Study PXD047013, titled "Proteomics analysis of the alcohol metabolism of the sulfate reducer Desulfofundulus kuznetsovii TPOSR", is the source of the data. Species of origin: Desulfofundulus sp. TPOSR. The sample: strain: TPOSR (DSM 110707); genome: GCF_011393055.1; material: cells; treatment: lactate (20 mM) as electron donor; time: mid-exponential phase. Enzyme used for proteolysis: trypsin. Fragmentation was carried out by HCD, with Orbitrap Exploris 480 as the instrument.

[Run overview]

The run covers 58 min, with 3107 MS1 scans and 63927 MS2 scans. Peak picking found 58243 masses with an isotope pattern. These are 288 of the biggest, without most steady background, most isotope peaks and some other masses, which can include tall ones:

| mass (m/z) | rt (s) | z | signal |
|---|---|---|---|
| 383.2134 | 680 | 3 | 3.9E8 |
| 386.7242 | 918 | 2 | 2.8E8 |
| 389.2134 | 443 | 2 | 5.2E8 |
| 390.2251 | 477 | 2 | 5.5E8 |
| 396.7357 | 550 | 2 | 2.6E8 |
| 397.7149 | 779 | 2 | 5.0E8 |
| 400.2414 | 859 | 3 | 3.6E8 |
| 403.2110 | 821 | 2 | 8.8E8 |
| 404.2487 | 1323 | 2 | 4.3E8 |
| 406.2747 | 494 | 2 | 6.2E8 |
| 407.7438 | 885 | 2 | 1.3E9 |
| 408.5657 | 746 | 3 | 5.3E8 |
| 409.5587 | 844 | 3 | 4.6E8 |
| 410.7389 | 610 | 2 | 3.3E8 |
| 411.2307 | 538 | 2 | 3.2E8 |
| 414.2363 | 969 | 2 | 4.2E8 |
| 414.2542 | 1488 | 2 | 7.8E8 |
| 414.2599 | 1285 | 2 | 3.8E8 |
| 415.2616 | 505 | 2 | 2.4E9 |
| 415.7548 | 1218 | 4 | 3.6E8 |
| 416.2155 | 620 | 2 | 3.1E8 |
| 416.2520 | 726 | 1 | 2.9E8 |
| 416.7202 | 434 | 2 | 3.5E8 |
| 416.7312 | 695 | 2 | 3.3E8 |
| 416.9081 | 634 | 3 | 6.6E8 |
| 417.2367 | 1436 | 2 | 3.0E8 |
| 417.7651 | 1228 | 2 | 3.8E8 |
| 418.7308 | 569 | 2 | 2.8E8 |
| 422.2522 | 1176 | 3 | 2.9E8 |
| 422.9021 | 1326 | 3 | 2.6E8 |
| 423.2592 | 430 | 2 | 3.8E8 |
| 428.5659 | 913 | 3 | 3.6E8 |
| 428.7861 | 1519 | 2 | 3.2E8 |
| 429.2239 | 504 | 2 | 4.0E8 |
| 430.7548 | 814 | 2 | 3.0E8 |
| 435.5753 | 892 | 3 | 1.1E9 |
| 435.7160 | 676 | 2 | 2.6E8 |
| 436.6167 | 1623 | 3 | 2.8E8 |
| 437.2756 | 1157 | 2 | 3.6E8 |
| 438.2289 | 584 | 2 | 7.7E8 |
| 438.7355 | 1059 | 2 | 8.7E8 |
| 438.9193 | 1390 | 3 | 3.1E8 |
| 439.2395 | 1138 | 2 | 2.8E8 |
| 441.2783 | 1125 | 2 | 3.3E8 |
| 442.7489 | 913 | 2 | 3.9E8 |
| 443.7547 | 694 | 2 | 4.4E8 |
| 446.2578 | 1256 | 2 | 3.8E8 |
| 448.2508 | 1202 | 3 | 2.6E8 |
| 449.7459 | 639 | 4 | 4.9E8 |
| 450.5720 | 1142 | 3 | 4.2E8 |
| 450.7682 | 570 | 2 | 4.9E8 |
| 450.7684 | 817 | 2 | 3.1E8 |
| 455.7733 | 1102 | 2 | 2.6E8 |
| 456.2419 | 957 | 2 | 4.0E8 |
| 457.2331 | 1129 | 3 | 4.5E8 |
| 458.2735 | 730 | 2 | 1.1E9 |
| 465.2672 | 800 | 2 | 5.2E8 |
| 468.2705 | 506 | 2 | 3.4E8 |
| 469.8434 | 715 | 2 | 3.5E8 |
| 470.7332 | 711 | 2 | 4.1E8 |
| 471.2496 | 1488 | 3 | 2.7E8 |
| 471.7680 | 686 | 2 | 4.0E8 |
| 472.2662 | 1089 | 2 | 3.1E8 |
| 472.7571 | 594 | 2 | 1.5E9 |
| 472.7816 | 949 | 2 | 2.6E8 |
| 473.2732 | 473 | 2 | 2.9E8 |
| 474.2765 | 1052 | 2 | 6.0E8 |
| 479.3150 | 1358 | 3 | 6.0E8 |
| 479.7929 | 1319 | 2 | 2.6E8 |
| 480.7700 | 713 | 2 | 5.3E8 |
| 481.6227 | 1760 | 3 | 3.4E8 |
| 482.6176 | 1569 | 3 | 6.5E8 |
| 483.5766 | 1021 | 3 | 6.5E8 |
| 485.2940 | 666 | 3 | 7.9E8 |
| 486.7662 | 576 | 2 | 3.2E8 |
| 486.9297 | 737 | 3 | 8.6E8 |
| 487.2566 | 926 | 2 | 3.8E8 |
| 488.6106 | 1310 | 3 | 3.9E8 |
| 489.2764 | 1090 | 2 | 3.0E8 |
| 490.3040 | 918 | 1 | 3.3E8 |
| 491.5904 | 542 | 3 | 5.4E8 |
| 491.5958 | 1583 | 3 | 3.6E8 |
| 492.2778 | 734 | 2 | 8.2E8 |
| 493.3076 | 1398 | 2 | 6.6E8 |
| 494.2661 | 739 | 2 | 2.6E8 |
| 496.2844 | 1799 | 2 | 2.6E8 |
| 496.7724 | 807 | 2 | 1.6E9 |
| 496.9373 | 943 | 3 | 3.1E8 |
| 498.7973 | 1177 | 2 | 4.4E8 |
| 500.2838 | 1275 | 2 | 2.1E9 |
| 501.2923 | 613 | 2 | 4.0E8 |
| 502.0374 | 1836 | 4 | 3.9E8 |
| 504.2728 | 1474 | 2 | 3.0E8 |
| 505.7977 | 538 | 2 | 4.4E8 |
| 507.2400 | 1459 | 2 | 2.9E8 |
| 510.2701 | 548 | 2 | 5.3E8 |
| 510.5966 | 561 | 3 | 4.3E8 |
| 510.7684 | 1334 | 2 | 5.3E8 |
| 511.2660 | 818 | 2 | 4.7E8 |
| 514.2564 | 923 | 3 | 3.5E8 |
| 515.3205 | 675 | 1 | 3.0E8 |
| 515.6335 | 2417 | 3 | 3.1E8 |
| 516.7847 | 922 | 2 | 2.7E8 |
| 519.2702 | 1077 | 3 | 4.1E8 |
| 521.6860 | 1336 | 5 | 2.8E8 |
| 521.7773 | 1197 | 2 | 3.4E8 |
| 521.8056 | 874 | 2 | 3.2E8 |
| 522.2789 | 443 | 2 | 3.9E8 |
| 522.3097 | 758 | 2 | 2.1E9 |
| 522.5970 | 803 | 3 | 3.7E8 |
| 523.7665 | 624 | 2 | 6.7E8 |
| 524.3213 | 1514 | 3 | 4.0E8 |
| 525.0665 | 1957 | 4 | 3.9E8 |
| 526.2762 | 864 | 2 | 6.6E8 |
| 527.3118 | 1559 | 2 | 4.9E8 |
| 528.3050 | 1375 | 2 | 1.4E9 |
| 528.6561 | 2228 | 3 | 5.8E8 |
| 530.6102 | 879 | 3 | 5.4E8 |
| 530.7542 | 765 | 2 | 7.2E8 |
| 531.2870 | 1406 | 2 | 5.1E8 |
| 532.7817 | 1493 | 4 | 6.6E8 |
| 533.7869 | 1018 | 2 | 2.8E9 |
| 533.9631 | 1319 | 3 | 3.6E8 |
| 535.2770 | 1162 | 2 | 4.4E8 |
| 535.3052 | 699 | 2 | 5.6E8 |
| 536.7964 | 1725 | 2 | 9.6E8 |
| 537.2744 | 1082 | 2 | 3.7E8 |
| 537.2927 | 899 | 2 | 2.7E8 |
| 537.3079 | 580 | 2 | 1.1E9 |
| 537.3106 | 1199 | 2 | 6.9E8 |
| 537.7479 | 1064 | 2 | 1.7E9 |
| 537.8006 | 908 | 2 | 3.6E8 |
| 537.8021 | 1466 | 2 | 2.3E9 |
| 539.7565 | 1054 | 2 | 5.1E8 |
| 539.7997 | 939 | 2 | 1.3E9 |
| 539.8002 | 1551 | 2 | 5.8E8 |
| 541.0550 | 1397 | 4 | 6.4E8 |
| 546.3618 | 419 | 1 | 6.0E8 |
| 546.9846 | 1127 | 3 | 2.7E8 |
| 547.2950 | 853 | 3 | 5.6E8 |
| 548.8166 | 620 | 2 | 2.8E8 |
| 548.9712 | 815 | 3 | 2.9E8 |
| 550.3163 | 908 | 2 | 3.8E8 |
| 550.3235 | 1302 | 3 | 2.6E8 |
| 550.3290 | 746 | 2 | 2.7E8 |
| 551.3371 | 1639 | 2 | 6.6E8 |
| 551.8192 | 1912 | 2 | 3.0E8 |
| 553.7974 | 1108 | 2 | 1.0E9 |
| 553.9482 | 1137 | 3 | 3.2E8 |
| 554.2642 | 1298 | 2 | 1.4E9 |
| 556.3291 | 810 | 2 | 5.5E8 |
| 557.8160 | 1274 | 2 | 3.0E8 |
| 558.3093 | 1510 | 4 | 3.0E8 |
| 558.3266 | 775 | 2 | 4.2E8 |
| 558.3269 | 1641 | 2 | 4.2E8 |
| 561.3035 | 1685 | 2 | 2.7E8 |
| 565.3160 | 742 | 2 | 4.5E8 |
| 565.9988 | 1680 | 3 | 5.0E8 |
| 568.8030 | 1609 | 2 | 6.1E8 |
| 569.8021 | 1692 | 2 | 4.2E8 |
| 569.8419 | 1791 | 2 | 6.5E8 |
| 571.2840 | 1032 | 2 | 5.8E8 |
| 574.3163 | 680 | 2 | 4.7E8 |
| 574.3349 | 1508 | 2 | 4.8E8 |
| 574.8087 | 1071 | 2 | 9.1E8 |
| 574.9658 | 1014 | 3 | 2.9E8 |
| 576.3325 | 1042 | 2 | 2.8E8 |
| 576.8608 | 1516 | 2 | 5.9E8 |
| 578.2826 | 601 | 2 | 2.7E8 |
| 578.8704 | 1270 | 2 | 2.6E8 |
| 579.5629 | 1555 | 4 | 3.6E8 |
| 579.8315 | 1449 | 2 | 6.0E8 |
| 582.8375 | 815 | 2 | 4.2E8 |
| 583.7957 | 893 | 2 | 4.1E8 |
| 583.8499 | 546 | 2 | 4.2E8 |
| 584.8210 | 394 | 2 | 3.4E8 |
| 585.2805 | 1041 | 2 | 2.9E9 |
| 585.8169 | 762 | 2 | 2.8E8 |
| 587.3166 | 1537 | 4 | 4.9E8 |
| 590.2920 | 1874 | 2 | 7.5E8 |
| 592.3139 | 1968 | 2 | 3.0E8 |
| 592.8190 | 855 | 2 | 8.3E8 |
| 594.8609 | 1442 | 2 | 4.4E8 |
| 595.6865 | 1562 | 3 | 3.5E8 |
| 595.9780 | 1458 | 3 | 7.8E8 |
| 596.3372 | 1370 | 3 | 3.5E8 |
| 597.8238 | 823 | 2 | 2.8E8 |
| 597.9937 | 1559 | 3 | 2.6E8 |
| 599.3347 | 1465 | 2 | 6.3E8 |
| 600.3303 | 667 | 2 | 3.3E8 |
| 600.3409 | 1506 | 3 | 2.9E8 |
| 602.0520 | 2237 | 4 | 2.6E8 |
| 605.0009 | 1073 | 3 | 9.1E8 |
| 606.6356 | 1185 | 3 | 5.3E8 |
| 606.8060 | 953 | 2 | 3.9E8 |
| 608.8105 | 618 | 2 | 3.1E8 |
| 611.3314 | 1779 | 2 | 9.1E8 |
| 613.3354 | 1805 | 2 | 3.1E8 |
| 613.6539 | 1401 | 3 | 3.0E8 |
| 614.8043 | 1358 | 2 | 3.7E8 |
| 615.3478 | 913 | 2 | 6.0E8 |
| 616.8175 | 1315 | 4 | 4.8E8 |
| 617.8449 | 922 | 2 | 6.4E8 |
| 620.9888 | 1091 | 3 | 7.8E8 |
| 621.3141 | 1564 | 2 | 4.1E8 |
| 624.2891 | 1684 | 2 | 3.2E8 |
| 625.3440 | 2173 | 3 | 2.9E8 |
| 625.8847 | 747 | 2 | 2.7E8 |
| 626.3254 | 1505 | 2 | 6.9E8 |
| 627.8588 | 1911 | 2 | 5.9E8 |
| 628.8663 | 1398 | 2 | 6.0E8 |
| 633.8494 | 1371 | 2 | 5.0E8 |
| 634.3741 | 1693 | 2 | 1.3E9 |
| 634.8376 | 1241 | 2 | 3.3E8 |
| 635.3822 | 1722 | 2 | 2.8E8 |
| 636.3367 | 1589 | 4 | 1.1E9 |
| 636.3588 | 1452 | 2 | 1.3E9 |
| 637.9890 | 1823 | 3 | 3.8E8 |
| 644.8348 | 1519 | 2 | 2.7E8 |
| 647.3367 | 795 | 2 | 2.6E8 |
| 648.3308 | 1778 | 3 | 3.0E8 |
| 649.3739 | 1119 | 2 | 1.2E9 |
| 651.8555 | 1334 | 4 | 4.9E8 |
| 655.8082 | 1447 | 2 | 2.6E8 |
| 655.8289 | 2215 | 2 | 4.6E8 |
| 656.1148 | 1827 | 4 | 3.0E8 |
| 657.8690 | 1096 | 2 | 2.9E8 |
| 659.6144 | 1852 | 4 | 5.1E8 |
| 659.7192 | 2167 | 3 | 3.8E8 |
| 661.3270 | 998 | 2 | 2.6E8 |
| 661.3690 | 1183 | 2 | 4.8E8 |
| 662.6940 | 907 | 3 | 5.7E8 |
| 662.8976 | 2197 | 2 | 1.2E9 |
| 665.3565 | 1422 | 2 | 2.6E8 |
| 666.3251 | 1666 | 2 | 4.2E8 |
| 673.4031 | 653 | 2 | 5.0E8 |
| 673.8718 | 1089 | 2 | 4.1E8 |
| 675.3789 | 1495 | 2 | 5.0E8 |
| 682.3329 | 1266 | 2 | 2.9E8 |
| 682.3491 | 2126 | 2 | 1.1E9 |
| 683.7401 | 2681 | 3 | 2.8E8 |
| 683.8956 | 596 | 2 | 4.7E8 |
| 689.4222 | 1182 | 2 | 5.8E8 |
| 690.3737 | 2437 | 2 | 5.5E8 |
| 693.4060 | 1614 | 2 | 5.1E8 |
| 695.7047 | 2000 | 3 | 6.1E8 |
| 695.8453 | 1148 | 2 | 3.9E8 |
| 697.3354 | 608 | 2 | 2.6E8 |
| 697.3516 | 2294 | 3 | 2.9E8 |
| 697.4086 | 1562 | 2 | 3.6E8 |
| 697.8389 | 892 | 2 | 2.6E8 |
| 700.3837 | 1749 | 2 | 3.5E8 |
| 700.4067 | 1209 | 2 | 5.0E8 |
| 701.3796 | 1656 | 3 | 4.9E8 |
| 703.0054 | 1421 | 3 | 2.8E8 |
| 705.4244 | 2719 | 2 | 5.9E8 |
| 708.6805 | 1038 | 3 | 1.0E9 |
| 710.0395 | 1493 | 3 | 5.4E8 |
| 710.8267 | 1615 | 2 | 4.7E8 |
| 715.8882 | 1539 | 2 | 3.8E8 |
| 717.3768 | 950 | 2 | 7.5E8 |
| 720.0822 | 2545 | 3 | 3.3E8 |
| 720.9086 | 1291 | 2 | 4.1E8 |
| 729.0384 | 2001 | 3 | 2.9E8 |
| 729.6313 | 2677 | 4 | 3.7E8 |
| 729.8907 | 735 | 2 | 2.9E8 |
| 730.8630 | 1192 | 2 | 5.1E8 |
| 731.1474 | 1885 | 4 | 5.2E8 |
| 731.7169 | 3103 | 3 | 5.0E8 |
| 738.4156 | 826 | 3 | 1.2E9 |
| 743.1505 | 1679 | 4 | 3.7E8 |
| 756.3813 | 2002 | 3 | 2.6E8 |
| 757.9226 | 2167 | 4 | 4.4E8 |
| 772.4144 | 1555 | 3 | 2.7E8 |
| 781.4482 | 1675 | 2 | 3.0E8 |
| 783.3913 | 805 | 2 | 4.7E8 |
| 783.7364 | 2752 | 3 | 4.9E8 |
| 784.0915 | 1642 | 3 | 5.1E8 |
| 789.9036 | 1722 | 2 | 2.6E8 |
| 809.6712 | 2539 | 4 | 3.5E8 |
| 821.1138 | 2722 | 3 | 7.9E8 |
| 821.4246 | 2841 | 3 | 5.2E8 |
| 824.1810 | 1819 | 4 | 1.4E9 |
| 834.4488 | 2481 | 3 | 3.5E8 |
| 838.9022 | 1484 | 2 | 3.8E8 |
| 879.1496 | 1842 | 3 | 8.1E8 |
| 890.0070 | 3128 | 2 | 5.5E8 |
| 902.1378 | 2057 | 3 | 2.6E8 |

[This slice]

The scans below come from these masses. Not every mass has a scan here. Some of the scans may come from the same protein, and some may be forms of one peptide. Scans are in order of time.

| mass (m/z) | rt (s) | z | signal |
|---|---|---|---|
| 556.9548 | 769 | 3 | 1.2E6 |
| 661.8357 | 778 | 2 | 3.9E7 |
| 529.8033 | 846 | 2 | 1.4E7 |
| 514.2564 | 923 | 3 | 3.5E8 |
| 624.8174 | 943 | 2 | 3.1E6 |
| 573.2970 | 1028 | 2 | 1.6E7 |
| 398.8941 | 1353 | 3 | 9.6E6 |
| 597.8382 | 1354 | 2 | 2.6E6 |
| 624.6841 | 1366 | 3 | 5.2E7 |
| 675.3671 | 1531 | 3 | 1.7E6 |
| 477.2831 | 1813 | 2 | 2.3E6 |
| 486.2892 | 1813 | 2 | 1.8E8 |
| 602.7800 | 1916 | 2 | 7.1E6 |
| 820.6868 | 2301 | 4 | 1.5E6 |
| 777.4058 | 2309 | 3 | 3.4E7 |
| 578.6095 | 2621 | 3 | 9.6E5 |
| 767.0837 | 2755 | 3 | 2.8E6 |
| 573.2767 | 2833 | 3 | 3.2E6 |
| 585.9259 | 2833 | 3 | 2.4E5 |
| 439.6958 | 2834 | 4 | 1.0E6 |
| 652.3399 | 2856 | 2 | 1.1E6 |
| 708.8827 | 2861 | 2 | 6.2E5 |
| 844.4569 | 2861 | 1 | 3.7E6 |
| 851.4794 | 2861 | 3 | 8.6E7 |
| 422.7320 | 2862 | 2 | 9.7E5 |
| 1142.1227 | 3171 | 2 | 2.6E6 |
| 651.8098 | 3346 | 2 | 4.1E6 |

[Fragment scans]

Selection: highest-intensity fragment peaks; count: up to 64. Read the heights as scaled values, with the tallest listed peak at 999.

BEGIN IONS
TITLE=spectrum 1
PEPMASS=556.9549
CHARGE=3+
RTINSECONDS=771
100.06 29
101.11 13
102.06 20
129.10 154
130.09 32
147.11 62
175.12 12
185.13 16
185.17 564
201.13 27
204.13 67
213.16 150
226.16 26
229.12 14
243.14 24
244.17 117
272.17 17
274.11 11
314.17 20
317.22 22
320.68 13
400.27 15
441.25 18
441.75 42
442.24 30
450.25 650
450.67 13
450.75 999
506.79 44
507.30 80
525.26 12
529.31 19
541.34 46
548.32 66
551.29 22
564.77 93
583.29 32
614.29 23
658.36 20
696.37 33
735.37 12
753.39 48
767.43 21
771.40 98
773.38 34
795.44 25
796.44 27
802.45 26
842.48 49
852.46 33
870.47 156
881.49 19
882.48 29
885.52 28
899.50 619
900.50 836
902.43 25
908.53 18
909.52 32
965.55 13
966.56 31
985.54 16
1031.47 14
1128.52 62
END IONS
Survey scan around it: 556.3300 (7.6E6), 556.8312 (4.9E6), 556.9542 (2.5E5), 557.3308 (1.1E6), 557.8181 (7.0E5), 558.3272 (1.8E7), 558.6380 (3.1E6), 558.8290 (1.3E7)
Ranking:
1) KAIEVPEEDEEKPR, 90%
Fragment ions:
- 175.12: y1
- 272.17: y2
- 400.27: y3
- 529.31: y4
- 658.36: y5
- 773.38: y6
- 902.43: y7
- 1031.47: y8
- 1128.52: y9
- 564.77: y9++
- 614.29: y10++
- 735.37: y12++
- 541.34: b5
- 767.43: b7
- 320.68: y5-H2O++
- 101.11: a1
- 551.29: precursor-NH3+++
- 102.06: immonium E

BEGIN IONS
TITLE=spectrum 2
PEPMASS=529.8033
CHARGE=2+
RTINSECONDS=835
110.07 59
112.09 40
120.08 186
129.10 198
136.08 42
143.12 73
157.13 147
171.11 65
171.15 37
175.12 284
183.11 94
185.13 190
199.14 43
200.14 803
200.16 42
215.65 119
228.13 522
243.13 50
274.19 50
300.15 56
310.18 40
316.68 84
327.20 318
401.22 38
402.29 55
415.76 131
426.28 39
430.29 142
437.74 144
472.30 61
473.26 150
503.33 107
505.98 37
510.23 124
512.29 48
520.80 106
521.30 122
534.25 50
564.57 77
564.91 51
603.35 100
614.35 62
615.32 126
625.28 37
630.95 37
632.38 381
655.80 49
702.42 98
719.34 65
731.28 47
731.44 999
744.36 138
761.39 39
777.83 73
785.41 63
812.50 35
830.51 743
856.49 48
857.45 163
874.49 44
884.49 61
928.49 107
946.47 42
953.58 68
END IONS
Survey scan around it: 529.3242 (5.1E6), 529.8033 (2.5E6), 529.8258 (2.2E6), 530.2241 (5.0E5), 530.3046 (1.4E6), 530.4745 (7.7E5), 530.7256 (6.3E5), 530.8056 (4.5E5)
Ranking:
1) LALESDRVR, 99%
Fragment ions:
- 175.12: y1
- 274.19: y2
- 430.29: y3
- 316.68: y5++
- 761.39: y6
- 874.49: y7
- 437.74: y7++
- 473.26: y8++
- 185.13: b2
- 785.41: b7
- 884.49: b8
- 615.32: y5-NH3
- 744.36: y6-NH3
- 857.45: y7-NH3
- 928.49: y8-NH3
- 157.13: a2
- 856.49: a8
- 520.80: precursor-H2O++
- 521.30: precursor-NH3++
- 112.09: immonium R-NH3

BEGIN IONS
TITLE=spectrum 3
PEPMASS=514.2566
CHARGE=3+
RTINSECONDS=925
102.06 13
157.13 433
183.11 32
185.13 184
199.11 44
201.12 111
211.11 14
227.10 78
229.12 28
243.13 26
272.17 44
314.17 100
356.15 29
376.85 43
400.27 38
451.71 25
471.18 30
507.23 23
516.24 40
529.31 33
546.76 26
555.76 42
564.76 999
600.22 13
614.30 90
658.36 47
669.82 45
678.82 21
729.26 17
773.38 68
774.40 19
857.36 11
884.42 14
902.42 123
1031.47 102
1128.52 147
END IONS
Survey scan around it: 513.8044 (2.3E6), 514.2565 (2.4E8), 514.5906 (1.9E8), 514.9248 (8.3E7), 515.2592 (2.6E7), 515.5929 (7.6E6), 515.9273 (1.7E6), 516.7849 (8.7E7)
Against scan 1, this peptide measures about 128.09 Da lighter. The peaks in common include scan 1's y4, y5, y6, y7, y8, y9, y9++ and y10++.
Ranking:
1) AIEVPEEDEEKPR, 99%
Fragment ions:
- 272.17: y2
- 400.27: y3
- 529.31: y4
- 658.36: y5
- 773.38: y6
- 902.42: y7
- 451.71: y7++
- 1031.47: y8
- 516.24: y8++
- 1128.52: y9
- 564.76: y9++
- 614.30: y10++
- 678.82: y11++
- 185.13: b2
- 314.17: b3
- 884.42: y7-H2O
- 507.23: y8-H2O++
- 555.76: y9-H2O++
- 669.82: y11-H2O++
- 157.13: a2
- 199.11: int. PE-CO
- 201.12: int. EV-CO
- 211.11: int. EV-H2O
- 227.10: int. PE
- 229.12: int. EV
- 243.13: int. IE
- 356.15: int. PEE
- 471.18: int. PEED
- 600.22: int. PEEDE
- 729.26: int. PEEDEE
- 102.06: immonium E

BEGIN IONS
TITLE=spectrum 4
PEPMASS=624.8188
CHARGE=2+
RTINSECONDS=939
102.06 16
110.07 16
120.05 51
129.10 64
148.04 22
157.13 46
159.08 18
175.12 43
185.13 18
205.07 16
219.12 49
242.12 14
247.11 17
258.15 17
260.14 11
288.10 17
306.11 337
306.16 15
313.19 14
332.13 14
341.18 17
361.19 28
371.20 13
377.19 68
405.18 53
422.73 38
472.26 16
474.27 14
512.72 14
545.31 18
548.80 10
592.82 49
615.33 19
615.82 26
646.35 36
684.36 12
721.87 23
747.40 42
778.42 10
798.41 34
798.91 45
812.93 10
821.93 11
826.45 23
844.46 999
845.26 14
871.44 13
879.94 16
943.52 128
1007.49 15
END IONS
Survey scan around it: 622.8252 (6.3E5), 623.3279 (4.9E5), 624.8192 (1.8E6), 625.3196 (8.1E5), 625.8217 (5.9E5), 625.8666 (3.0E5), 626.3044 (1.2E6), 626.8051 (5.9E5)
Ranking:
1) TGM[+15.9949]VPTTAIGER, 99%
Fragment ions:
- 175.12: y1
- 361.19: y3
- 474.27: y4
- 545.31: y5
- 646.35: y6
- 747.40: y7
- 844.46: y8
- 422.73: y8++
- 943.52: y9
- 472.26: y9++
- 159.08: b2
- 306.11: b3
- 405.18: b4
- 826.45: y8-H2O
- 242.12: b3-CH4SO
- 288.10: b3-H2O
- 341.18: b4-CH4SO
- 377.19: a4
- 592.82: precursor-CH4SO++
- 157.13: int. AI-CO
- 185.13: int. AI
- 205.07: int. GM[+15.9949]
- 219.12: int. M[+15.9949]V-CO
- 247.11: int. M[+15.9949]V
- 371.20: int. PTTA
- 102.06: immonium E

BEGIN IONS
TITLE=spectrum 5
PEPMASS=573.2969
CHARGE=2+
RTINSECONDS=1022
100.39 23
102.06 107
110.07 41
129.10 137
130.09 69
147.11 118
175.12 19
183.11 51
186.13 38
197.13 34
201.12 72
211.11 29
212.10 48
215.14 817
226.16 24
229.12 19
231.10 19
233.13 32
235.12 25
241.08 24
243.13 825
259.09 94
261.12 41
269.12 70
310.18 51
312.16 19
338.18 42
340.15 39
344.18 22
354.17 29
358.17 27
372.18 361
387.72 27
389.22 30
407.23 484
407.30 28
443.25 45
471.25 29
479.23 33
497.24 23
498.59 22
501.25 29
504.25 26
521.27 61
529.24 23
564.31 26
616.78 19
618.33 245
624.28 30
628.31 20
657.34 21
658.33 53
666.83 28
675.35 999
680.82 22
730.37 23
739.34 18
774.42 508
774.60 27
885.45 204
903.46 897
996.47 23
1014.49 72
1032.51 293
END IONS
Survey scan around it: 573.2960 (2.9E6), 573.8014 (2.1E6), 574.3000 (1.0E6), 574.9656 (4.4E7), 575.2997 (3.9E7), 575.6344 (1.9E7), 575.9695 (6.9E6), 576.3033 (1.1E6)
Ranking:
1) LEEVGPNPYK, 99%
Fragment ions:
- 147.11: y1
- 310.18: y2
- 407.23: y3
- 521.27: y4
- 618.33: y5
- 675.35: y6
- 338.18: y6++
- 774.42: y7
- 387.72: y7++
- 903.46: y8
- 1032.51: y9
- 243.13: b2
- 372.18: b3
- 471.25: b4
- 129.10: y1-H2O
- 130.09: y1-NH3
- 389.22: y3-H2O
- 504.25: y4-NH3
- 658.33: y6-NH3
- 885.45: y8-H2O
- 1014.49: y9-H2O
- 354.17: b3-H2O
- 215.14: a2
- 344.18: a3
- 443.25: a4
- 201.12: int. EV-CO
- 211.11: int. EV-H2O
- 212.10: int. PN
- 229.12: int. EV
- 231.10: int. EE-CO
- 233.13: int. PY-CO
- 241.08: int. EE-H2O
- 259.09: int. EE
- 261.12: int. PY
- 269.12: int. GPN
- 102.06: immonium E

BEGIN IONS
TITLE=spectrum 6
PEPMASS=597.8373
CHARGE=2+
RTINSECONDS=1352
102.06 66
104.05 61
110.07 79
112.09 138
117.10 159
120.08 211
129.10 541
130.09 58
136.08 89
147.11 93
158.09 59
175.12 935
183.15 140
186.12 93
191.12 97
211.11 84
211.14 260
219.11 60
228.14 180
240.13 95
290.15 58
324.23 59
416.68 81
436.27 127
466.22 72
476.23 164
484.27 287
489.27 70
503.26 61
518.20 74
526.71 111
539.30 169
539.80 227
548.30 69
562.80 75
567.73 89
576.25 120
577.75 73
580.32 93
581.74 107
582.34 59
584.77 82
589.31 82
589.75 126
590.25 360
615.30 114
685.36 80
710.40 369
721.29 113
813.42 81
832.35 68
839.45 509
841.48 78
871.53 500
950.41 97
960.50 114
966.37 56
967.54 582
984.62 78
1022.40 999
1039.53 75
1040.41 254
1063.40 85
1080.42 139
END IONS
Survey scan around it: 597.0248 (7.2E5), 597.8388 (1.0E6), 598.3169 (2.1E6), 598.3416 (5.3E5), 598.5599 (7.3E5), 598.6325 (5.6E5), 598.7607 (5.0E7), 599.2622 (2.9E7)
Ranking:
1) VQKEGALFFR, 99%
Fragment ions:
- 175.12: y1
- 582.34: y4
- 710.40: y6
- 839.45: y7
- 967.54: y8
- 484.27: y8++
- 548.30: y9++
- 228.14: b2
- 158.09: y1-NH3
- 539.30: y9-H2O++
- 211.11: b2-NH3
- 102.06: immonium E
- 112.09: immonium R-NH3
- 120.08: immonium F
- 539.80: y9-H2O++ M+1

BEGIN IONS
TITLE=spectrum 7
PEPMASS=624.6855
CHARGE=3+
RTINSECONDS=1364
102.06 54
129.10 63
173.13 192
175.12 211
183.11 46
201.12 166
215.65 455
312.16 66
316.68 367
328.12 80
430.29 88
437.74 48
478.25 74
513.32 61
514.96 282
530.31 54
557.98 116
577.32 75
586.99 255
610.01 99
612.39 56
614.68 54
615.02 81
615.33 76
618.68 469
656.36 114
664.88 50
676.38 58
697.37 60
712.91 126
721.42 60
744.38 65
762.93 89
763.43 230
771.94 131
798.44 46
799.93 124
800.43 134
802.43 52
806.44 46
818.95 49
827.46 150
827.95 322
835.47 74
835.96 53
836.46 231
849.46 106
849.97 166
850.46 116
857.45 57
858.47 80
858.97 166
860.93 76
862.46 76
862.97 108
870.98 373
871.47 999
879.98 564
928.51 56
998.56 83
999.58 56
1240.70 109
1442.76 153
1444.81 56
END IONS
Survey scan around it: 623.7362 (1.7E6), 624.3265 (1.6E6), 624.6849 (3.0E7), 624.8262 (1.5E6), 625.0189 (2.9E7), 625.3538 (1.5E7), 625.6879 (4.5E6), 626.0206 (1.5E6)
Relative to scan 2, the neutral mass is about 813.44 Da heavier. The peaks in common include scan 2's y1, y3, y5++ and y7++. Shifted by that mass, divided by the ion's charge: that scan's b2 to 998.56 (b9 here), y8++ to 879.98 (y15++ here).
Ranking:
1) ISETLNRLALESDRVR, 99%
Fragment ions:
- 175.12: y1
- 430.29: y3
- 215.65: y3++
- 316.68: y5++
- 437.74: y7++
- 664.88: y11++
- 721.42: y12++
- 771.94: y13++
- 514.96: y13+++
- 836.46: y14++
- 557.98: y14+++
- 879.98: y15++
- 586.99: y15+++
- 201.12: b2
- 998.56: b9
- 1240.70: b11
- 1442.76: b13
- 799.93: b14++
- 849.46: b15++
- 744.38: y6-NH3
- 857.45: y7-NH3
- 656.36: y11-NH3++
- 712.91: y12-NH3++
- 762.93: y13-H2O++
- 763.43: y13-NH3++
- 827.46: y14-H2O++
- 827.95: y14-NH3++
- 870.98: y15-H2O++
- 871.47: y15-NH3++
- 183.11: b2-H2O
- 312.16: b3-H2O
- 173.13: a2
- 618.68: precursor-H2O+++
- 102.06: immonium E
- 800.43: b14++ M+1
- 849.97: b15++ M+1

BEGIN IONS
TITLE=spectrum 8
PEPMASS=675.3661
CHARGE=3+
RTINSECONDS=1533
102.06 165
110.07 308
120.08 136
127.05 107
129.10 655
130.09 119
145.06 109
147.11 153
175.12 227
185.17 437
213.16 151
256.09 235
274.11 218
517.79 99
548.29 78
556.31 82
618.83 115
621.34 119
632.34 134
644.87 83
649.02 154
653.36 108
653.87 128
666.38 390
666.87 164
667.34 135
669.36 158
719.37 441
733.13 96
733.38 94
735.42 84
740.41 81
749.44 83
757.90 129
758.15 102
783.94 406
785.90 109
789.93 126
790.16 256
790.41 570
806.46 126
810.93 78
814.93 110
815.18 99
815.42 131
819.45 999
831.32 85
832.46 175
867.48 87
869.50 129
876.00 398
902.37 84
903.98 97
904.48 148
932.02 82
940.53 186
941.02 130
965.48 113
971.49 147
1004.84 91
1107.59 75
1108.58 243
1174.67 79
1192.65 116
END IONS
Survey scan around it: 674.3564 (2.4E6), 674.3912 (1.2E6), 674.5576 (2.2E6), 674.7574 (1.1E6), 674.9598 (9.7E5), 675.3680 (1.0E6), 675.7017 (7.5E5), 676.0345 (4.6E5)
Ranking:
1) GSELASYRLSKISETLNR, 99%
Fragment ions:
- 175.12: y1
- 632.34: y5
- 719.37: y6
- 832.46: y7
- 740.41: y12++
- 783.94: y13++
- 819.45: y14++
- 876.00: y15++
- 940.53: y16++
- 145.06: b2
- 274.11: b3
- 1192.65: b11
- 653.36: b12++
- 815.42: y7-NH3
- 810.93: y14-NH3++
- 867.48: y15-NH3++
- 932.02: y16-NH3++
- 127.05: b2-H2O
- 256.09: b3-H2O
- 669.36: precursor-H2O+++
- 102.06: immonium E

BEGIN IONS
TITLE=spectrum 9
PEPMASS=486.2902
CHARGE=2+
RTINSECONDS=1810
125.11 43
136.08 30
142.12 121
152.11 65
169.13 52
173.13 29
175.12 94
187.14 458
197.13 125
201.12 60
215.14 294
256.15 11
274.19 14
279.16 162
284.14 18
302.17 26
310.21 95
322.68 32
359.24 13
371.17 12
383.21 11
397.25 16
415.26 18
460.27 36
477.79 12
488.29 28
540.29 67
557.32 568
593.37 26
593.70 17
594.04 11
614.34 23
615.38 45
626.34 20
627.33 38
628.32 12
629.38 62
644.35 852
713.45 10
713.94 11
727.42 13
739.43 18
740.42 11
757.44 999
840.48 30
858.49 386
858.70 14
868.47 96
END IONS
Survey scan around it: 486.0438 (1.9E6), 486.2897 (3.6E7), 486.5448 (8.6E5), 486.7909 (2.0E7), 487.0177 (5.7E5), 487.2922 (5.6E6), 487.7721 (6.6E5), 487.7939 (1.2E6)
Ranking:
1) LTISPWVR, 99%
Fragment ions:
- 175.12: y1
- 274.19: y2
- 460.27: y3
- 557.32: y4
- 279.16: y4++
- 644.35: y5
- 322.68: y5++
- 757.44: y6
- 858.49: y7
- 215.14: b2
- 415.26: b4
- 540.29: y4-NH3
- 626.34: y5-H2O
- 627.33: y5-NH3
- 739.43: y6-H2O
- 840.48: y7-H2O
- 197.13: b2-H2O
- 310.21: b3-H2O
- 187.14: a2
- 173.13: int. IS-CO
- 201.12: int. IS
- 256.15: int. PW-CO
- 284.14: int. PW
- 302.17: int. TIS
- 371.17: int. SPW
- 383.21: int. PWV

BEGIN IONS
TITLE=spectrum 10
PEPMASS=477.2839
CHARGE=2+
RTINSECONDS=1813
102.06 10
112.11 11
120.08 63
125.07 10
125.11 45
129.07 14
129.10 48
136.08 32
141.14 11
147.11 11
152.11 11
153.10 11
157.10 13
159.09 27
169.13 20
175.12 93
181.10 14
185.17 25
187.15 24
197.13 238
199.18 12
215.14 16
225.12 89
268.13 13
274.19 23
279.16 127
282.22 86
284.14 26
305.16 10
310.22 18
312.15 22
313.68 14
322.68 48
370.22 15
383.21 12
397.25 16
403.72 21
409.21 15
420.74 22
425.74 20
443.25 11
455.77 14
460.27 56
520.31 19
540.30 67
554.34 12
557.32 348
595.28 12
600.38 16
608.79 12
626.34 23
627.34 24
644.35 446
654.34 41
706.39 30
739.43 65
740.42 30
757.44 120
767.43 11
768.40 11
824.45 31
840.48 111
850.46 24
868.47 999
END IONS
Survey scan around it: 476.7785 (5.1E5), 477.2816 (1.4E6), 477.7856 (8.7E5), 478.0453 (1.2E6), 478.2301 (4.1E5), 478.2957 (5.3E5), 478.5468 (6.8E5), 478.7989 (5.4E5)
Compared with scan 9, the neutral mass is about 18.01 Da lighter. The peaks in common include scan 9's y1, y2, y3, y4, y4++, y5, y5++ and y6. Moved by the same mass: that scan's b2 to 197.13, y7 to 840.48.
Ranking:
1) LT[-18.0106]ISPWVR, 90%
Fragment ions:
- 175.12: y1
- 274.19: y2
- 460.27: y3
- 557.32: y4
- 279.16: y4++
- 644.35: y5
- 322.68: y5++
- 757.44: y6
- 840.48: y7
- 420.74: y7++
- 197.13: b2
- 310.22: b3
- 443.25: y3-NH3
- 540.30: y4-NH3
- 626.34: y5-H2O
- 313.68: y5-H2O++
- 739.43: y6-H2O
- 370.22: y6-H2O++
- 169.13: a2
- 282.22: a3
- 284.14: int. PW
- 383.21: int. PWV
- 159.09: immonium W

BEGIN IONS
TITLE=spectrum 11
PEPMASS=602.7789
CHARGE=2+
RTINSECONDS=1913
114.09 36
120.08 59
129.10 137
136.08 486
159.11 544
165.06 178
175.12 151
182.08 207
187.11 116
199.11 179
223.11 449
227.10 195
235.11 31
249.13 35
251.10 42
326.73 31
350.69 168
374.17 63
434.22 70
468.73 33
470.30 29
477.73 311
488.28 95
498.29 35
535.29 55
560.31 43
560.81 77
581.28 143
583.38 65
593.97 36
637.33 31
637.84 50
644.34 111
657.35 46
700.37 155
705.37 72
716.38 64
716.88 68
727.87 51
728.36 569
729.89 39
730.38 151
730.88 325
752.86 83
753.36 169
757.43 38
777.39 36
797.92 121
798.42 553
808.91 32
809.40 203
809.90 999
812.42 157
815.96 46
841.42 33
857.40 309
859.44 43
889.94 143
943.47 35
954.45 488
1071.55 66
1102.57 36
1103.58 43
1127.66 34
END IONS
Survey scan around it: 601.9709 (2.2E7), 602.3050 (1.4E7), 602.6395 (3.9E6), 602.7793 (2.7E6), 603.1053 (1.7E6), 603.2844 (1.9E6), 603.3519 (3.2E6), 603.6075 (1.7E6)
Ranking:
1) SYPEFFMQR, 99%
Fragment ions:
- 175.12: y1
- 434.22: y3
- 728.36: y5
- 857.40: y6
- 954.45: y7
- 477.73: y7++
- 251.10: b2
- 468.73: y7-H2O++
- 223.11: a2
- 374.17: int. PEF
- 120.08: immonium F
- 136.08: immonium Y

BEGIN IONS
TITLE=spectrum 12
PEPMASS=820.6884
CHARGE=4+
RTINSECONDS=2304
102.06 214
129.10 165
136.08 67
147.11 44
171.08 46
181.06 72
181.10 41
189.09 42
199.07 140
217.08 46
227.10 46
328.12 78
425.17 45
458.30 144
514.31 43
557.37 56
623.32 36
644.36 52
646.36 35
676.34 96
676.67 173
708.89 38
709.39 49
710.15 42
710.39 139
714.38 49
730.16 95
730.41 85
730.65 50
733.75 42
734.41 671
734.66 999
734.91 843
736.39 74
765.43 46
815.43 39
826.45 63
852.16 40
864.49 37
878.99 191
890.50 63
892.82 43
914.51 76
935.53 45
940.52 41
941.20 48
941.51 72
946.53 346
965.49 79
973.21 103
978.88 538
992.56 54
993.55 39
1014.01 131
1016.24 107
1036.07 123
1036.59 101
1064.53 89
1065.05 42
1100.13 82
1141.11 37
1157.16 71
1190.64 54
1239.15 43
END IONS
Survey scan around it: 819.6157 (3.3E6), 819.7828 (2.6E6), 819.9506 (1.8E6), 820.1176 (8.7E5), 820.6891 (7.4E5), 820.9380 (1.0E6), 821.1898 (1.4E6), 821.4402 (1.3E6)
Ranking:
1) ESEPPADEIIKSNILNLEYRQGPEVPTLK, 99%
Fragment ions:
- 147.11: y1
- 458.30: y4
- 557.37: y5
- 644.36: y11++
- 708.89: y12++
- 765.43: y13++
- 878.99: y15++
- 935.53: y16++
- 992.56: y17++
- 1036.07: y18++
- 1100.13: y19++
- 733.75: y19+++
- 852.16: y22+++
- 890.50: y23+++
- 946.53: y25+++
- 978.88: y26+++
- 734.41: y26++++
- 217.08: b2
- 129.10: y1-H2O
- 199.07: b2-H2O
- 328.12: b3-H2O
- 425.17: b4-H2O
- 102.06: a1
- 189.09: a2
- 136.08: immonium Y
- 709.39: y12++ M+1
- 734.66: y26++++ M+1
- 734.91: y26++++ M+2

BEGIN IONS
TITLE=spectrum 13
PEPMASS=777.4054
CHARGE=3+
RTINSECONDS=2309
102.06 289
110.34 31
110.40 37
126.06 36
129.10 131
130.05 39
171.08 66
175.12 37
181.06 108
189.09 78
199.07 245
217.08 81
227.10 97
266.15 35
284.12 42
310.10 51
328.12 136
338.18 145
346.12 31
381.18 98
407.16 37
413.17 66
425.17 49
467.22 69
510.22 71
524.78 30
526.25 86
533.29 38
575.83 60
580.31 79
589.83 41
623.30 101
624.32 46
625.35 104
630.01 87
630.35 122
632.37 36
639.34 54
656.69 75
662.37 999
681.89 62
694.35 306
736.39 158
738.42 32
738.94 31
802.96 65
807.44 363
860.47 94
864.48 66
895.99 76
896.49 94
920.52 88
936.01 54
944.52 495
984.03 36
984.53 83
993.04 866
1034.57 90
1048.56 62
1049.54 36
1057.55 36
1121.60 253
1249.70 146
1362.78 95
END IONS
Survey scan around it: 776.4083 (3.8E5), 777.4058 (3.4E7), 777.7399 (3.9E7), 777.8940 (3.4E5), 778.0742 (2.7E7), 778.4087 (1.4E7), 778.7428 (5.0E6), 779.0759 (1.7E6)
Against scan 12, this peptide measures about 949.53 Da lighter. The peaks in common include that scan's b2. Moved by the same mass, divided by the ion's charge: that scan's y19++ to 625.35 (y10++ here), y26+++ to 662.37 (y17+++ here).
Ranking:
1) ESEPPADEIIKSNILNLEYR, 99%
Fragment ions:
- 175.12: y1
- 338.18: y2
- 467.22: y3
- 580.31: y4
- 694.35: y5
- 807.44: y6
- 920.52: y7
- 1034.57: y8
- 1121.60: y9
- 1249.70: y10
- 625.35: y10++
- 1362.78: y11
- 681.89: y11++
- 802.96: y13++
- 860.47: y14++
- 895.99: y15++
- 944.52: y16++
- 993.04: y17++
- 662.37: y17+++
- 1057.55: y18++
- 217.08: b2
- 346.12: b3
- 936.01: y16-NH3++
- 984.03: y17-H2O++
- 984.53: y17-NH3++
- 1048.56: y18-H2O++
- 199.07: b2-H2O
- 328.12: b3-H2O
- 425.17: b4-H2O
- 102.06: a1
- 189.09: a2
- 227.10: int. EP
- 266.15: int. PPA
- 284.12: int. PAD
- 381.18: int. PPAD
- 413.17: int. PADE
- 510.22: int. PPADE
- 526.25: int. PADEI
- 623.30: int. PPADEI
- 639.34: int. PADEII
- 896.49: y15++ M+1

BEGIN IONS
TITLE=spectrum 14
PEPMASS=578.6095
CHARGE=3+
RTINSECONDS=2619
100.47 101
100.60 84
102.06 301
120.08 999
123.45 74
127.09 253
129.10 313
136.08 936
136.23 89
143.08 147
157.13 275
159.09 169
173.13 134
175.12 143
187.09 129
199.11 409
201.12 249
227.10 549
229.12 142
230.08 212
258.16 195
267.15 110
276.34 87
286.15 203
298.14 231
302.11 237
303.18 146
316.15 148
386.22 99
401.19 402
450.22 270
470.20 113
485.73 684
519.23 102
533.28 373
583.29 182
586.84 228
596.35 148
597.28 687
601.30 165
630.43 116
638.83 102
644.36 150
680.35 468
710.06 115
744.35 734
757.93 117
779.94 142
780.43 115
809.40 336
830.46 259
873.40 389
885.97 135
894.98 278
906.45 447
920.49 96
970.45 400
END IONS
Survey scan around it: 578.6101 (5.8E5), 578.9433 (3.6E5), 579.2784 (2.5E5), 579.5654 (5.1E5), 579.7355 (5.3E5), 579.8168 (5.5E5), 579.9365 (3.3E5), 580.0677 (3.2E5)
Ranking:
1) VWDLSYPEFFM[+15.9949]QR, 99%
Fragment ions:
- 175.12: y1
- 303.18: y2
- 450.22: y3
- 597.28: y4
- 744.35: y5
- 873.40: y6
- 970.45: y7
- 485.73: y7++
- 286.15: b2
- 401.19: b3
- 601.30: b5
- 386.22: y3-CH4SO
- 533.28: y4-CH4SO
- 680.35: y5-CH4SO
- 809.40: y6-CH4SO
- 906.45: y7-CH4SO
- 583.29: b5-H2O
- 258.16: a2
- 173.13: int. LS-CO
- 199.11: int. PE-CO
- 201.12: int. LS
- 227.10: int. PE
- 229.12: int. DL
- 298.14: int. DLS-H2O
- 302.11: int. WD
- 316.15: int. DLS
- 102.06: immonium E
- 120.08: immonium F
- 136.08: immonium Y
- 159.09: immonium W

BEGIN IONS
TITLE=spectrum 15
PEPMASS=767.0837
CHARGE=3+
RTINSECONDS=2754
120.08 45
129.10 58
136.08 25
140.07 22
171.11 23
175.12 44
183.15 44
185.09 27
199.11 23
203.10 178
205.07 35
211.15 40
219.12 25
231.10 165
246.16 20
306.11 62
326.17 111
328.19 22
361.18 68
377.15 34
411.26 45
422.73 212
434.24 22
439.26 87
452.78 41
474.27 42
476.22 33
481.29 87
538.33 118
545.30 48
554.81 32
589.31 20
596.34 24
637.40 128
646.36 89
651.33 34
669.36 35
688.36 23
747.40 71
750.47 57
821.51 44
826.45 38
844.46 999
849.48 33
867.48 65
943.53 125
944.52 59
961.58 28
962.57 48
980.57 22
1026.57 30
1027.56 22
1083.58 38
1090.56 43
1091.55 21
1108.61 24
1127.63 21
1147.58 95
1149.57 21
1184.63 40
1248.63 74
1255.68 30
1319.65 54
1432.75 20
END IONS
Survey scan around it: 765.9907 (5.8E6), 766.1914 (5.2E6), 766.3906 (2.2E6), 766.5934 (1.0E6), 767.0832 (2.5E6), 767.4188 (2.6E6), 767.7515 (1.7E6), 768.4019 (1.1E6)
Ranking: no reliable match

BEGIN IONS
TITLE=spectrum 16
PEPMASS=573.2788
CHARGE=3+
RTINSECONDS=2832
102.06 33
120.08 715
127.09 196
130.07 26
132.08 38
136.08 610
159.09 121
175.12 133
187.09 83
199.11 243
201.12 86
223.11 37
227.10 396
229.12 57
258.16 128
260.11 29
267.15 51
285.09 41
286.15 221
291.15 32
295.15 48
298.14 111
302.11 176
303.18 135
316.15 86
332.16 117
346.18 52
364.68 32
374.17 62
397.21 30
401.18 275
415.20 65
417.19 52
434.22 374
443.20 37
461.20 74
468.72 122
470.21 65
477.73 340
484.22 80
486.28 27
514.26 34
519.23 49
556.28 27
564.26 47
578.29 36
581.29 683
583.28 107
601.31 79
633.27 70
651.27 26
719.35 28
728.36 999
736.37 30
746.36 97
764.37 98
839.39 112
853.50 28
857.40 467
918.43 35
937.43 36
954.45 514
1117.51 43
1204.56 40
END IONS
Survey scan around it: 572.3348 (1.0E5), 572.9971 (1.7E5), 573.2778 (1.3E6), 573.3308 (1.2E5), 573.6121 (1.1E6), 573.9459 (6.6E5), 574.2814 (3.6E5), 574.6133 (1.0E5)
Compared with scan 14, the neutral mass is about 15.99 Da lighter. Recurring here: scan 14's b2, b3, b5, y1 and y2. Moved by the same mass: that scan's y3 to 434.22, y4 to 581.29, y5 to 728.36, y6 to 857.40, y7 to 954.45.
Ranking:
1) VWDLSYPEFFMQR, 90%
Fragment ions:
- 175.12: y1
- 303.18: y2
- 434.22: y3
- 581.29: y4
- 291.15: y4++
- 728.36: y5
- 364.68: y5++
- 857.40: y6
- 954.45: y7
- 477.73: y7++
- 1117.51: y8
- 1204.56: y9
- 286.15: b2
- 401.18: b3
- 514.26: b4
- 601.31: b5
- 764.37: b6
- 417.19: y3-NH3
- 564.26: y4-NH3
- 839.39: y6-H2O
- 937.43: y7-NH3
- 468.72: y7-H2O++
- 746.36: b6-H2O
- 258.16: a2
- 736.37: a6
- 199.11: int. PE-CO
- 201.12: int. LS
- 227.10: int. PE
- 229.12: int. DL
- 260.11: int. MQ
- 267.15: int. FF-CO
- 295.15: int. FF
- 298.14: int. DLS-H2O
- 302.11: int. WD
- 316.15: int. DLS
- 374.17: int. PEF
- 102.06: immonium E
- 120.08: immonium F
- 136.08: immonium Y
- 159.09: immonium W

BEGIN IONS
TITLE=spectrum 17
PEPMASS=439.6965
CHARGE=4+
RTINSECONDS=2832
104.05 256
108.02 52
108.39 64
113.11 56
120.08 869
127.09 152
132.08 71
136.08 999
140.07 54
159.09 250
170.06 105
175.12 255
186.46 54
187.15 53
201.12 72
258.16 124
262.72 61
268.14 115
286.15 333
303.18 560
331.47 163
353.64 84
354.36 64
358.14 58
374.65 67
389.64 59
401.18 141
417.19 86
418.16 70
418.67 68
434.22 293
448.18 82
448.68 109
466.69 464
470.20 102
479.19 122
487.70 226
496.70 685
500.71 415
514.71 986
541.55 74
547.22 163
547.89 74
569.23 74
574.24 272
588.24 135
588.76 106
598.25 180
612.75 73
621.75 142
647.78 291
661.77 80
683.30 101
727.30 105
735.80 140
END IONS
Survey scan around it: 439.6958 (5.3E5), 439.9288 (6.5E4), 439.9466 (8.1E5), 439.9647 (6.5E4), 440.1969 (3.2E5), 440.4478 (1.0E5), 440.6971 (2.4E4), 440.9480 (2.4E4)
Relative to scan 16, this peptide measures about 37.94 Da heavier. The peaks in common include scan 16's b2, b3, y1, y2 and y3. Moved by the same mass, divided by the ion's charge: that scan's y7++ to 496.70.
Ranking:
1) VWDLSYPEFFMQR with a potassium ion in place of a proton (+37.956 Da); the site is not settled, 90%
Fragment ions:
- 175.12: y1
- 303.18: y2
- 434.22: y3
- 448.18: y6++
- 496.70: y7++
- 621.75: y9++
- 735.80: y11++
- 286.15: b2
- 401.18: b3
- 417.19: y3-NH3
- 487.70: y7-H2O++
- 569.23: y8-H2O++
- 612.75: y9-H2O++
- 727.30: y11-NH3++
- 268.14: b2-H2O
- 258.16: a2
- 201.12: int. LS
- 104.05: immonium M
- 120.08: immonium F
- 136.08: immonium Y
- 159.09: immonium W

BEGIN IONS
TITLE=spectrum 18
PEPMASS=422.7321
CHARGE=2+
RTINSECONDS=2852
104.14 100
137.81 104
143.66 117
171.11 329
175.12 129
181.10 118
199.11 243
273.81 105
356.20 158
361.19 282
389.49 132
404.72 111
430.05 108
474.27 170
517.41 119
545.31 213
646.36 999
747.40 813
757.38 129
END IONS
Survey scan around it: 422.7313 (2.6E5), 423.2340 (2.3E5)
Against scan 4, the neutral mass is about 404.17 Da lighter. Recurring here: that scan's y1, y3, y4, y5, y6 and y7.
Ranking:
1) PTTAIGER, 99%
Fragment ions:
- 175.12: y1
- 361.19: y3
- 474.27: y4
- 545.31: y5
- 646.36: y6
- 747.40: y7
- 199.11: b2
- 181.10: b2-H2O
- 171.11: a2

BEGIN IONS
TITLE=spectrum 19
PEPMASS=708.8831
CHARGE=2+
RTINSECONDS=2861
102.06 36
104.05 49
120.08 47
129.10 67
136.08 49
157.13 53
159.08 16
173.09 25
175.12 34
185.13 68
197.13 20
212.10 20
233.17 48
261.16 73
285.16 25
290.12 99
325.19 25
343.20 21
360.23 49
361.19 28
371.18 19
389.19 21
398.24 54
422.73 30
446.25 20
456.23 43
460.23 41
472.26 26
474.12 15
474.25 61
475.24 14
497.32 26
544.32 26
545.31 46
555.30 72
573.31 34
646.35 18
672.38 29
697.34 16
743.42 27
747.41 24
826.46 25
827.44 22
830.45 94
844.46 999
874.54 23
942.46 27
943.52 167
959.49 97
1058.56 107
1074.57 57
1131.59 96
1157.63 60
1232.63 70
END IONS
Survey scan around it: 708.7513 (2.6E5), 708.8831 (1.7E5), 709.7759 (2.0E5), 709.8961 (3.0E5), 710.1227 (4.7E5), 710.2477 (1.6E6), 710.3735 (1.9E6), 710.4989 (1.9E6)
Against scan 18, this peptide measures about 572.30 Da heavier. The peaks in common include that scan's y1, y5, y6 and y7.
Ranking:
1) LATGMVPTTAIGER, 99%
Fragment ions:
- 175.12: y1
- 545.31: y5
- 646.35: y6
- 747.41: y7
- 844.46: y8
- 422.73: y8++
- 943.52: y9
- 472.26: y9++
- 1074.57: y10
- 1131.59: y11
- 1232.63: y12
- 185.13: b2
- 343.20: b4
- 474.25: b5
- 573.31: b6
- 826.46: y8-H2O
- 827.44: y8-NH3
- 325.19: b4-H2O
- 456.23: b5-H2O
- 555.30: b6-H2O
- 157.13: a2
- 446.25: a5
- 173.09: int. AT
- 197.13: int. VP
- 290.12: int. TGM
- 389.19: int. TGMV
- 102.06: immonium E
- 104.05: immonium M

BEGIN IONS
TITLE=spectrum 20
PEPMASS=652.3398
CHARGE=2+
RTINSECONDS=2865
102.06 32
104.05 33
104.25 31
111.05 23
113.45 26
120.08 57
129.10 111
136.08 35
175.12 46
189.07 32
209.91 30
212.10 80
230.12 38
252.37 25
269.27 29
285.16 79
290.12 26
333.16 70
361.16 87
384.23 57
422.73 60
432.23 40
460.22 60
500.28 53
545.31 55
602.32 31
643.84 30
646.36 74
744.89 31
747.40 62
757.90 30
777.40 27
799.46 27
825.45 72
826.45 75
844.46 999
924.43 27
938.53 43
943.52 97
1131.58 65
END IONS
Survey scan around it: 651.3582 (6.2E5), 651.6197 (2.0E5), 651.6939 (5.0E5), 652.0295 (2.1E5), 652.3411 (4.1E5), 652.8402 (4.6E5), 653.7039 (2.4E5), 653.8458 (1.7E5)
Against scan 19, the neutral mass is about 113.09 Da lighter. Recurring here: scan 19's y1, y5, y6, y7, y8, y8++, y9 and y11. Shifted by that mass: that scan's b4 to 230.12 (b3 here), b5 to 361.16 (b4 here), b6 to 460.22 (b5 here).
Ranking:
1) ATGMVPTTAIGER, 99%
Fragment ions:
- 175.12: y1
- 545.31: y5
- 646.36: y6
- 747.40: y7
- 844.46: y8
- 422.73: y8++
- 943.52: y9
- 1131.58: y11
- 230.12: b3
- 361.16: b4
- 460.22: b5
- 826.45: y8-H2O
- 212.10: b3-H2O
- 333.16: a4
- 189.07: int. GM
- 102.06: immonium E
- 104.05: immonium M

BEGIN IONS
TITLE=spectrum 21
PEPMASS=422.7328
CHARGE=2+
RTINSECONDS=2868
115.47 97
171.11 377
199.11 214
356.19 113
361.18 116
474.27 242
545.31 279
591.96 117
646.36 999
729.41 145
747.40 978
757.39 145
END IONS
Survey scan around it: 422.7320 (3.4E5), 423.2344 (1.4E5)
Same precursor as scan 18 and at about the same time. Shared peaks include scan 18's b2, y3, y4, y5, y6 and y7.
Ranking:
1) PTTAIGER, 99%
Fragment ions:
- 361.18: y3
- 474.27: y4
- 545.31: y5
- 646.36: y6
- 747.40: y7
- 199.11: b2
- 171.11: a2

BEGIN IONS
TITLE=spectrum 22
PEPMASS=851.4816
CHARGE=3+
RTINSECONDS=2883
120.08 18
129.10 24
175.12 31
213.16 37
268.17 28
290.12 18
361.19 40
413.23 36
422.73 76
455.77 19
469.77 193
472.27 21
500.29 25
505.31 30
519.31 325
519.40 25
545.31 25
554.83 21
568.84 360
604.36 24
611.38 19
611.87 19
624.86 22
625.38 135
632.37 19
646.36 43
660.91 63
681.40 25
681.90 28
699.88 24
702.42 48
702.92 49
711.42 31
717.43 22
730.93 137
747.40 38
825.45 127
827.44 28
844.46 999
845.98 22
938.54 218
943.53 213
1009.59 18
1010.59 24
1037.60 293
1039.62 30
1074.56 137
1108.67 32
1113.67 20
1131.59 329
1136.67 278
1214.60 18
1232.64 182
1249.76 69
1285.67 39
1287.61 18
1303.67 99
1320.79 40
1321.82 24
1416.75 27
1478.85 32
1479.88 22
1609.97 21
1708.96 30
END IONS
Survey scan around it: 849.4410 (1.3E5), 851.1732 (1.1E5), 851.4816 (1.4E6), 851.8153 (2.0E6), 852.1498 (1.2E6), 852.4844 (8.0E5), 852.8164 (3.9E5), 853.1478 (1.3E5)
Ranking: unknown

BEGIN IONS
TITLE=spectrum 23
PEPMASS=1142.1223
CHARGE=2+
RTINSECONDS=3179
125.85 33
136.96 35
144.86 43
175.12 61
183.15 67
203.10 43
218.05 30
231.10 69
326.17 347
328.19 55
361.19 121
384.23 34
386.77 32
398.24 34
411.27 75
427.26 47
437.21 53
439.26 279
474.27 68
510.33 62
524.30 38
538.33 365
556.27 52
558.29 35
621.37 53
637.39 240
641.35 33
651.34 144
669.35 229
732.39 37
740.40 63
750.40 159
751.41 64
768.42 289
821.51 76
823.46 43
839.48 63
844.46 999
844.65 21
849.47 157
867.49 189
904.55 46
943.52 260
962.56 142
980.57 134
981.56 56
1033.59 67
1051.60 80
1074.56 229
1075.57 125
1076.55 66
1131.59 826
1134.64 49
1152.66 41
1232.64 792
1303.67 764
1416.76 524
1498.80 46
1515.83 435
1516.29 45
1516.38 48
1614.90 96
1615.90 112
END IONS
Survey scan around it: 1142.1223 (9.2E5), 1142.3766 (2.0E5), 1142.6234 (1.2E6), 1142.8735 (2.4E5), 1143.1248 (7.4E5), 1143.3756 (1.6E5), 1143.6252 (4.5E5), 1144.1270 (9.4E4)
Ranking: unidentified

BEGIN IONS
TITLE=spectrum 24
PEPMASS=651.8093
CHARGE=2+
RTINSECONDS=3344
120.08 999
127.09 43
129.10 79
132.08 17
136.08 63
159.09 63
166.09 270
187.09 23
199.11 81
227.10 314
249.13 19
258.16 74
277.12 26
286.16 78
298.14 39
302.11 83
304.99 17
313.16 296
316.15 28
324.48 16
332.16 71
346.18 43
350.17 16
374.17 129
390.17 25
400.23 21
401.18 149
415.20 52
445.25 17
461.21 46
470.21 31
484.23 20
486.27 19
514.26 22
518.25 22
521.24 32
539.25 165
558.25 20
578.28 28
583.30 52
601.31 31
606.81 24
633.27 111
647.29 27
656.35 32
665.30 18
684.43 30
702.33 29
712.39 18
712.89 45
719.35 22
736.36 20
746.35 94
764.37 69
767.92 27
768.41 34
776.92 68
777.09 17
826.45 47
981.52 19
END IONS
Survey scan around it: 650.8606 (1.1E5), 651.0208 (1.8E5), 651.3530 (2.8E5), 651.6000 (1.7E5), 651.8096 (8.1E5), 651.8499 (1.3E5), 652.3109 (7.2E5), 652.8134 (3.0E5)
Relative to scan 16, the neutral mass is about 415.21 Da lighter. The peaks in common include scan 16's b2, b3, b4, b5 and b6. Moved by the same mass: that scan's y7 to 539.25 (y4 here).
Ranking:
1) VWDLSYPEFF, 99%
Fragment ions:
- 166.09: y1
- 313.16: y2
- 539.25: y4
- 702.33: y5
- 286.16: b2
- 401.18: b3
- 514.26: b4
- 601.31: b5
- 764.37: b6
- 521.24: y4-H2O
- 583.30: b5-H2O
- 746.35: b6-H2O
- 258.16: a2
- 486.27: a4
- 199.11: int. PE-CO
- 227.10: int. PE
- 298.14: int. DLS-H2O
- 302.11: int. WD
- 316.15: int. DLS
- 374.17: int. PEF
- 390.17: int. YPE
- 415.20: int. WDL
- 120.08: immonium F
- 136.08: immonium Y
- 159.09: immonium W

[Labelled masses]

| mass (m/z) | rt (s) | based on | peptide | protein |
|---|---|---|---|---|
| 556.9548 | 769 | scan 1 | KAIEVPEEDEEKPR | Putative adenylylsulfate reductase-associated electron transfer protein QmoB (A0A1M6L585) |
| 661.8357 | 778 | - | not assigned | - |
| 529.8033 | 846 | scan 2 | LALESDRVR | Putative adenylylsulfate reductase-associated electron transfer protein QmoB (A0A1M6L585) |
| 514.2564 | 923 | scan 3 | AIEVPEEDEEKPR | Putative adenylylsulfate reductase-associated electron transfer protein QmoB (A0A1M6L585) |
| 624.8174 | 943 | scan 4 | TGM[+15.9949]VPTTAIGER | Putative adenylylsulfate reductase-associated electron transfer protein QmoB (A0A1M6L585) |
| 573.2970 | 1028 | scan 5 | LEEVGPNPYK | Putative adenylylsulfate reductase-associated electron transfer protein QmoB (A0A1M6L585) |
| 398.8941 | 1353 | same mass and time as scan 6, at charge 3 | VQKEGALFFR | Putative adenylylsulfate reductase-associated electron transfer protein QmoB (A0A1M6L585) |
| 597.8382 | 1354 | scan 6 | VQKEGALFFR | Putative adenylylsulfate reductase-associated electron transfer protein QmoB (A0A1M6L585) |
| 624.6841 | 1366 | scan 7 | ISETLNRLALESDRVR | Putative adenylylsulfate reductase-associated electron transfer protein QmoB (A0A1M6L585) |
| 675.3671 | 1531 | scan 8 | GSELASYRLSKISETLNR | Putative adenylylsulfate reductase-associated electron transfer protein QmoB (A0A1M6L585) |
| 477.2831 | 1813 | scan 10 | LT[-18.0106]ISPWVR | Putative adenylylsulfate reductase-associated electron transfer protein QmoB (A0A1M6L585) |
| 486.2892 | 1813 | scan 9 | LTISPWVR | Putative adenylylsulfate reductase-associated electron transfer protein QmoB (A0A1M6L585) |
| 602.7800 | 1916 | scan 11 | SYPEFFMQR | Putative adenylylsulfate reductase-associated electron transfer protein QmoB (A0A1M6L585) |
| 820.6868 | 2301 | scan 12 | ESEPPADEIIKSNILNLEYRQGPEVPTLK | Putative adenylylsulfate reductase-associated electron transfer protein QmoB (A0A1M6L585) |
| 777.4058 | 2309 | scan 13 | ESEPPADEIIKSNILNLEYR | Putative adenylylsulfate reductase-associated electron transfer protein QmoB (A0A1M6L585) |
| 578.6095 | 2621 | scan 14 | VWDLSYPEFFM[+15.9949]QR | Putative adenylylsulfate reductase-associated electron transfer protein QmoB (A0A1M6L585) |
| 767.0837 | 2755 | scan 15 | not assigned | - |
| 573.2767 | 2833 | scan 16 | VWDLSYPEFFMQR | Putative adenylylsulfate reductase-associated electron transfer protein QmoB (A0A1M6L585) |
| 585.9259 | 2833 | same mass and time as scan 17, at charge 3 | VWDLSYPEFFMQR with a potassium ion in place of a proton (+37.956 Da) (unlocalised) | Putative adenylylsulfate reductase-associated electron transfer protein QmoB (A0A1M6L585) |
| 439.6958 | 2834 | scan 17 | VWDLSYPEFFMQR with a potassium ion in place of a proton (+37.956 Da); the site is not settled | Putative adenylylsulfate reductase-associated electron transfer protein QmoB (A0A1M6L585) |
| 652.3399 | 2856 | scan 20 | ATGMVPTTAIGER | Putative adenylylsulfate reductase-associated electron transfer protein QmoB (A0A1M6L585) |
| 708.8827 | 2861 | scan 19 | LATGMVPTTAIGER | Putative adenylylsulfate reductase-associated electron transfer protein QmoB (A0A1M6L585) |
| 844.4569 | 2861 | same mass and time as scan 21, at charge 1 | PTTAIGER | Putative adenylylsulfate reductase-associated electron transfer protein QmoB (A0A1M6L585) |
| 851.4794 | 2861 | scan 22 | not assigned | - |
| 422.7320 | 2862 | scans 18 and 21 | PTTAIGER | Putative adenylylsulfate reductase-associated electron transfer protein QmoB (A0A1M6L585) |
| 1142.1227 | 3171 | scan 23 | not assigned | - |
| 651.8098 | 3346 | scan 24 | VWDLSYPEFF | Putative adenylylsulfate reductase-associated electron transfer protein QmoB (A0A1M6L585) |

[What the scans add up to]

- Scans 1, 2, 3, 4, 5, 6, 7, 8, 9, 10, 11, 12, 13, 14, 16, 17, 18, 19, 20, 21 and 24: 17 peptides of Putative adenylylsulfate reductase-associated electron transfer protein QmoB (SAMN02745219_03060, A0A1M6L585, Desulfofundulus thermosubterraneus). These scans cover residues 357-366, 402-415, 426-454, 517-529, 590-603, 625-632, 676-702 and 725-734 of its 736 residues.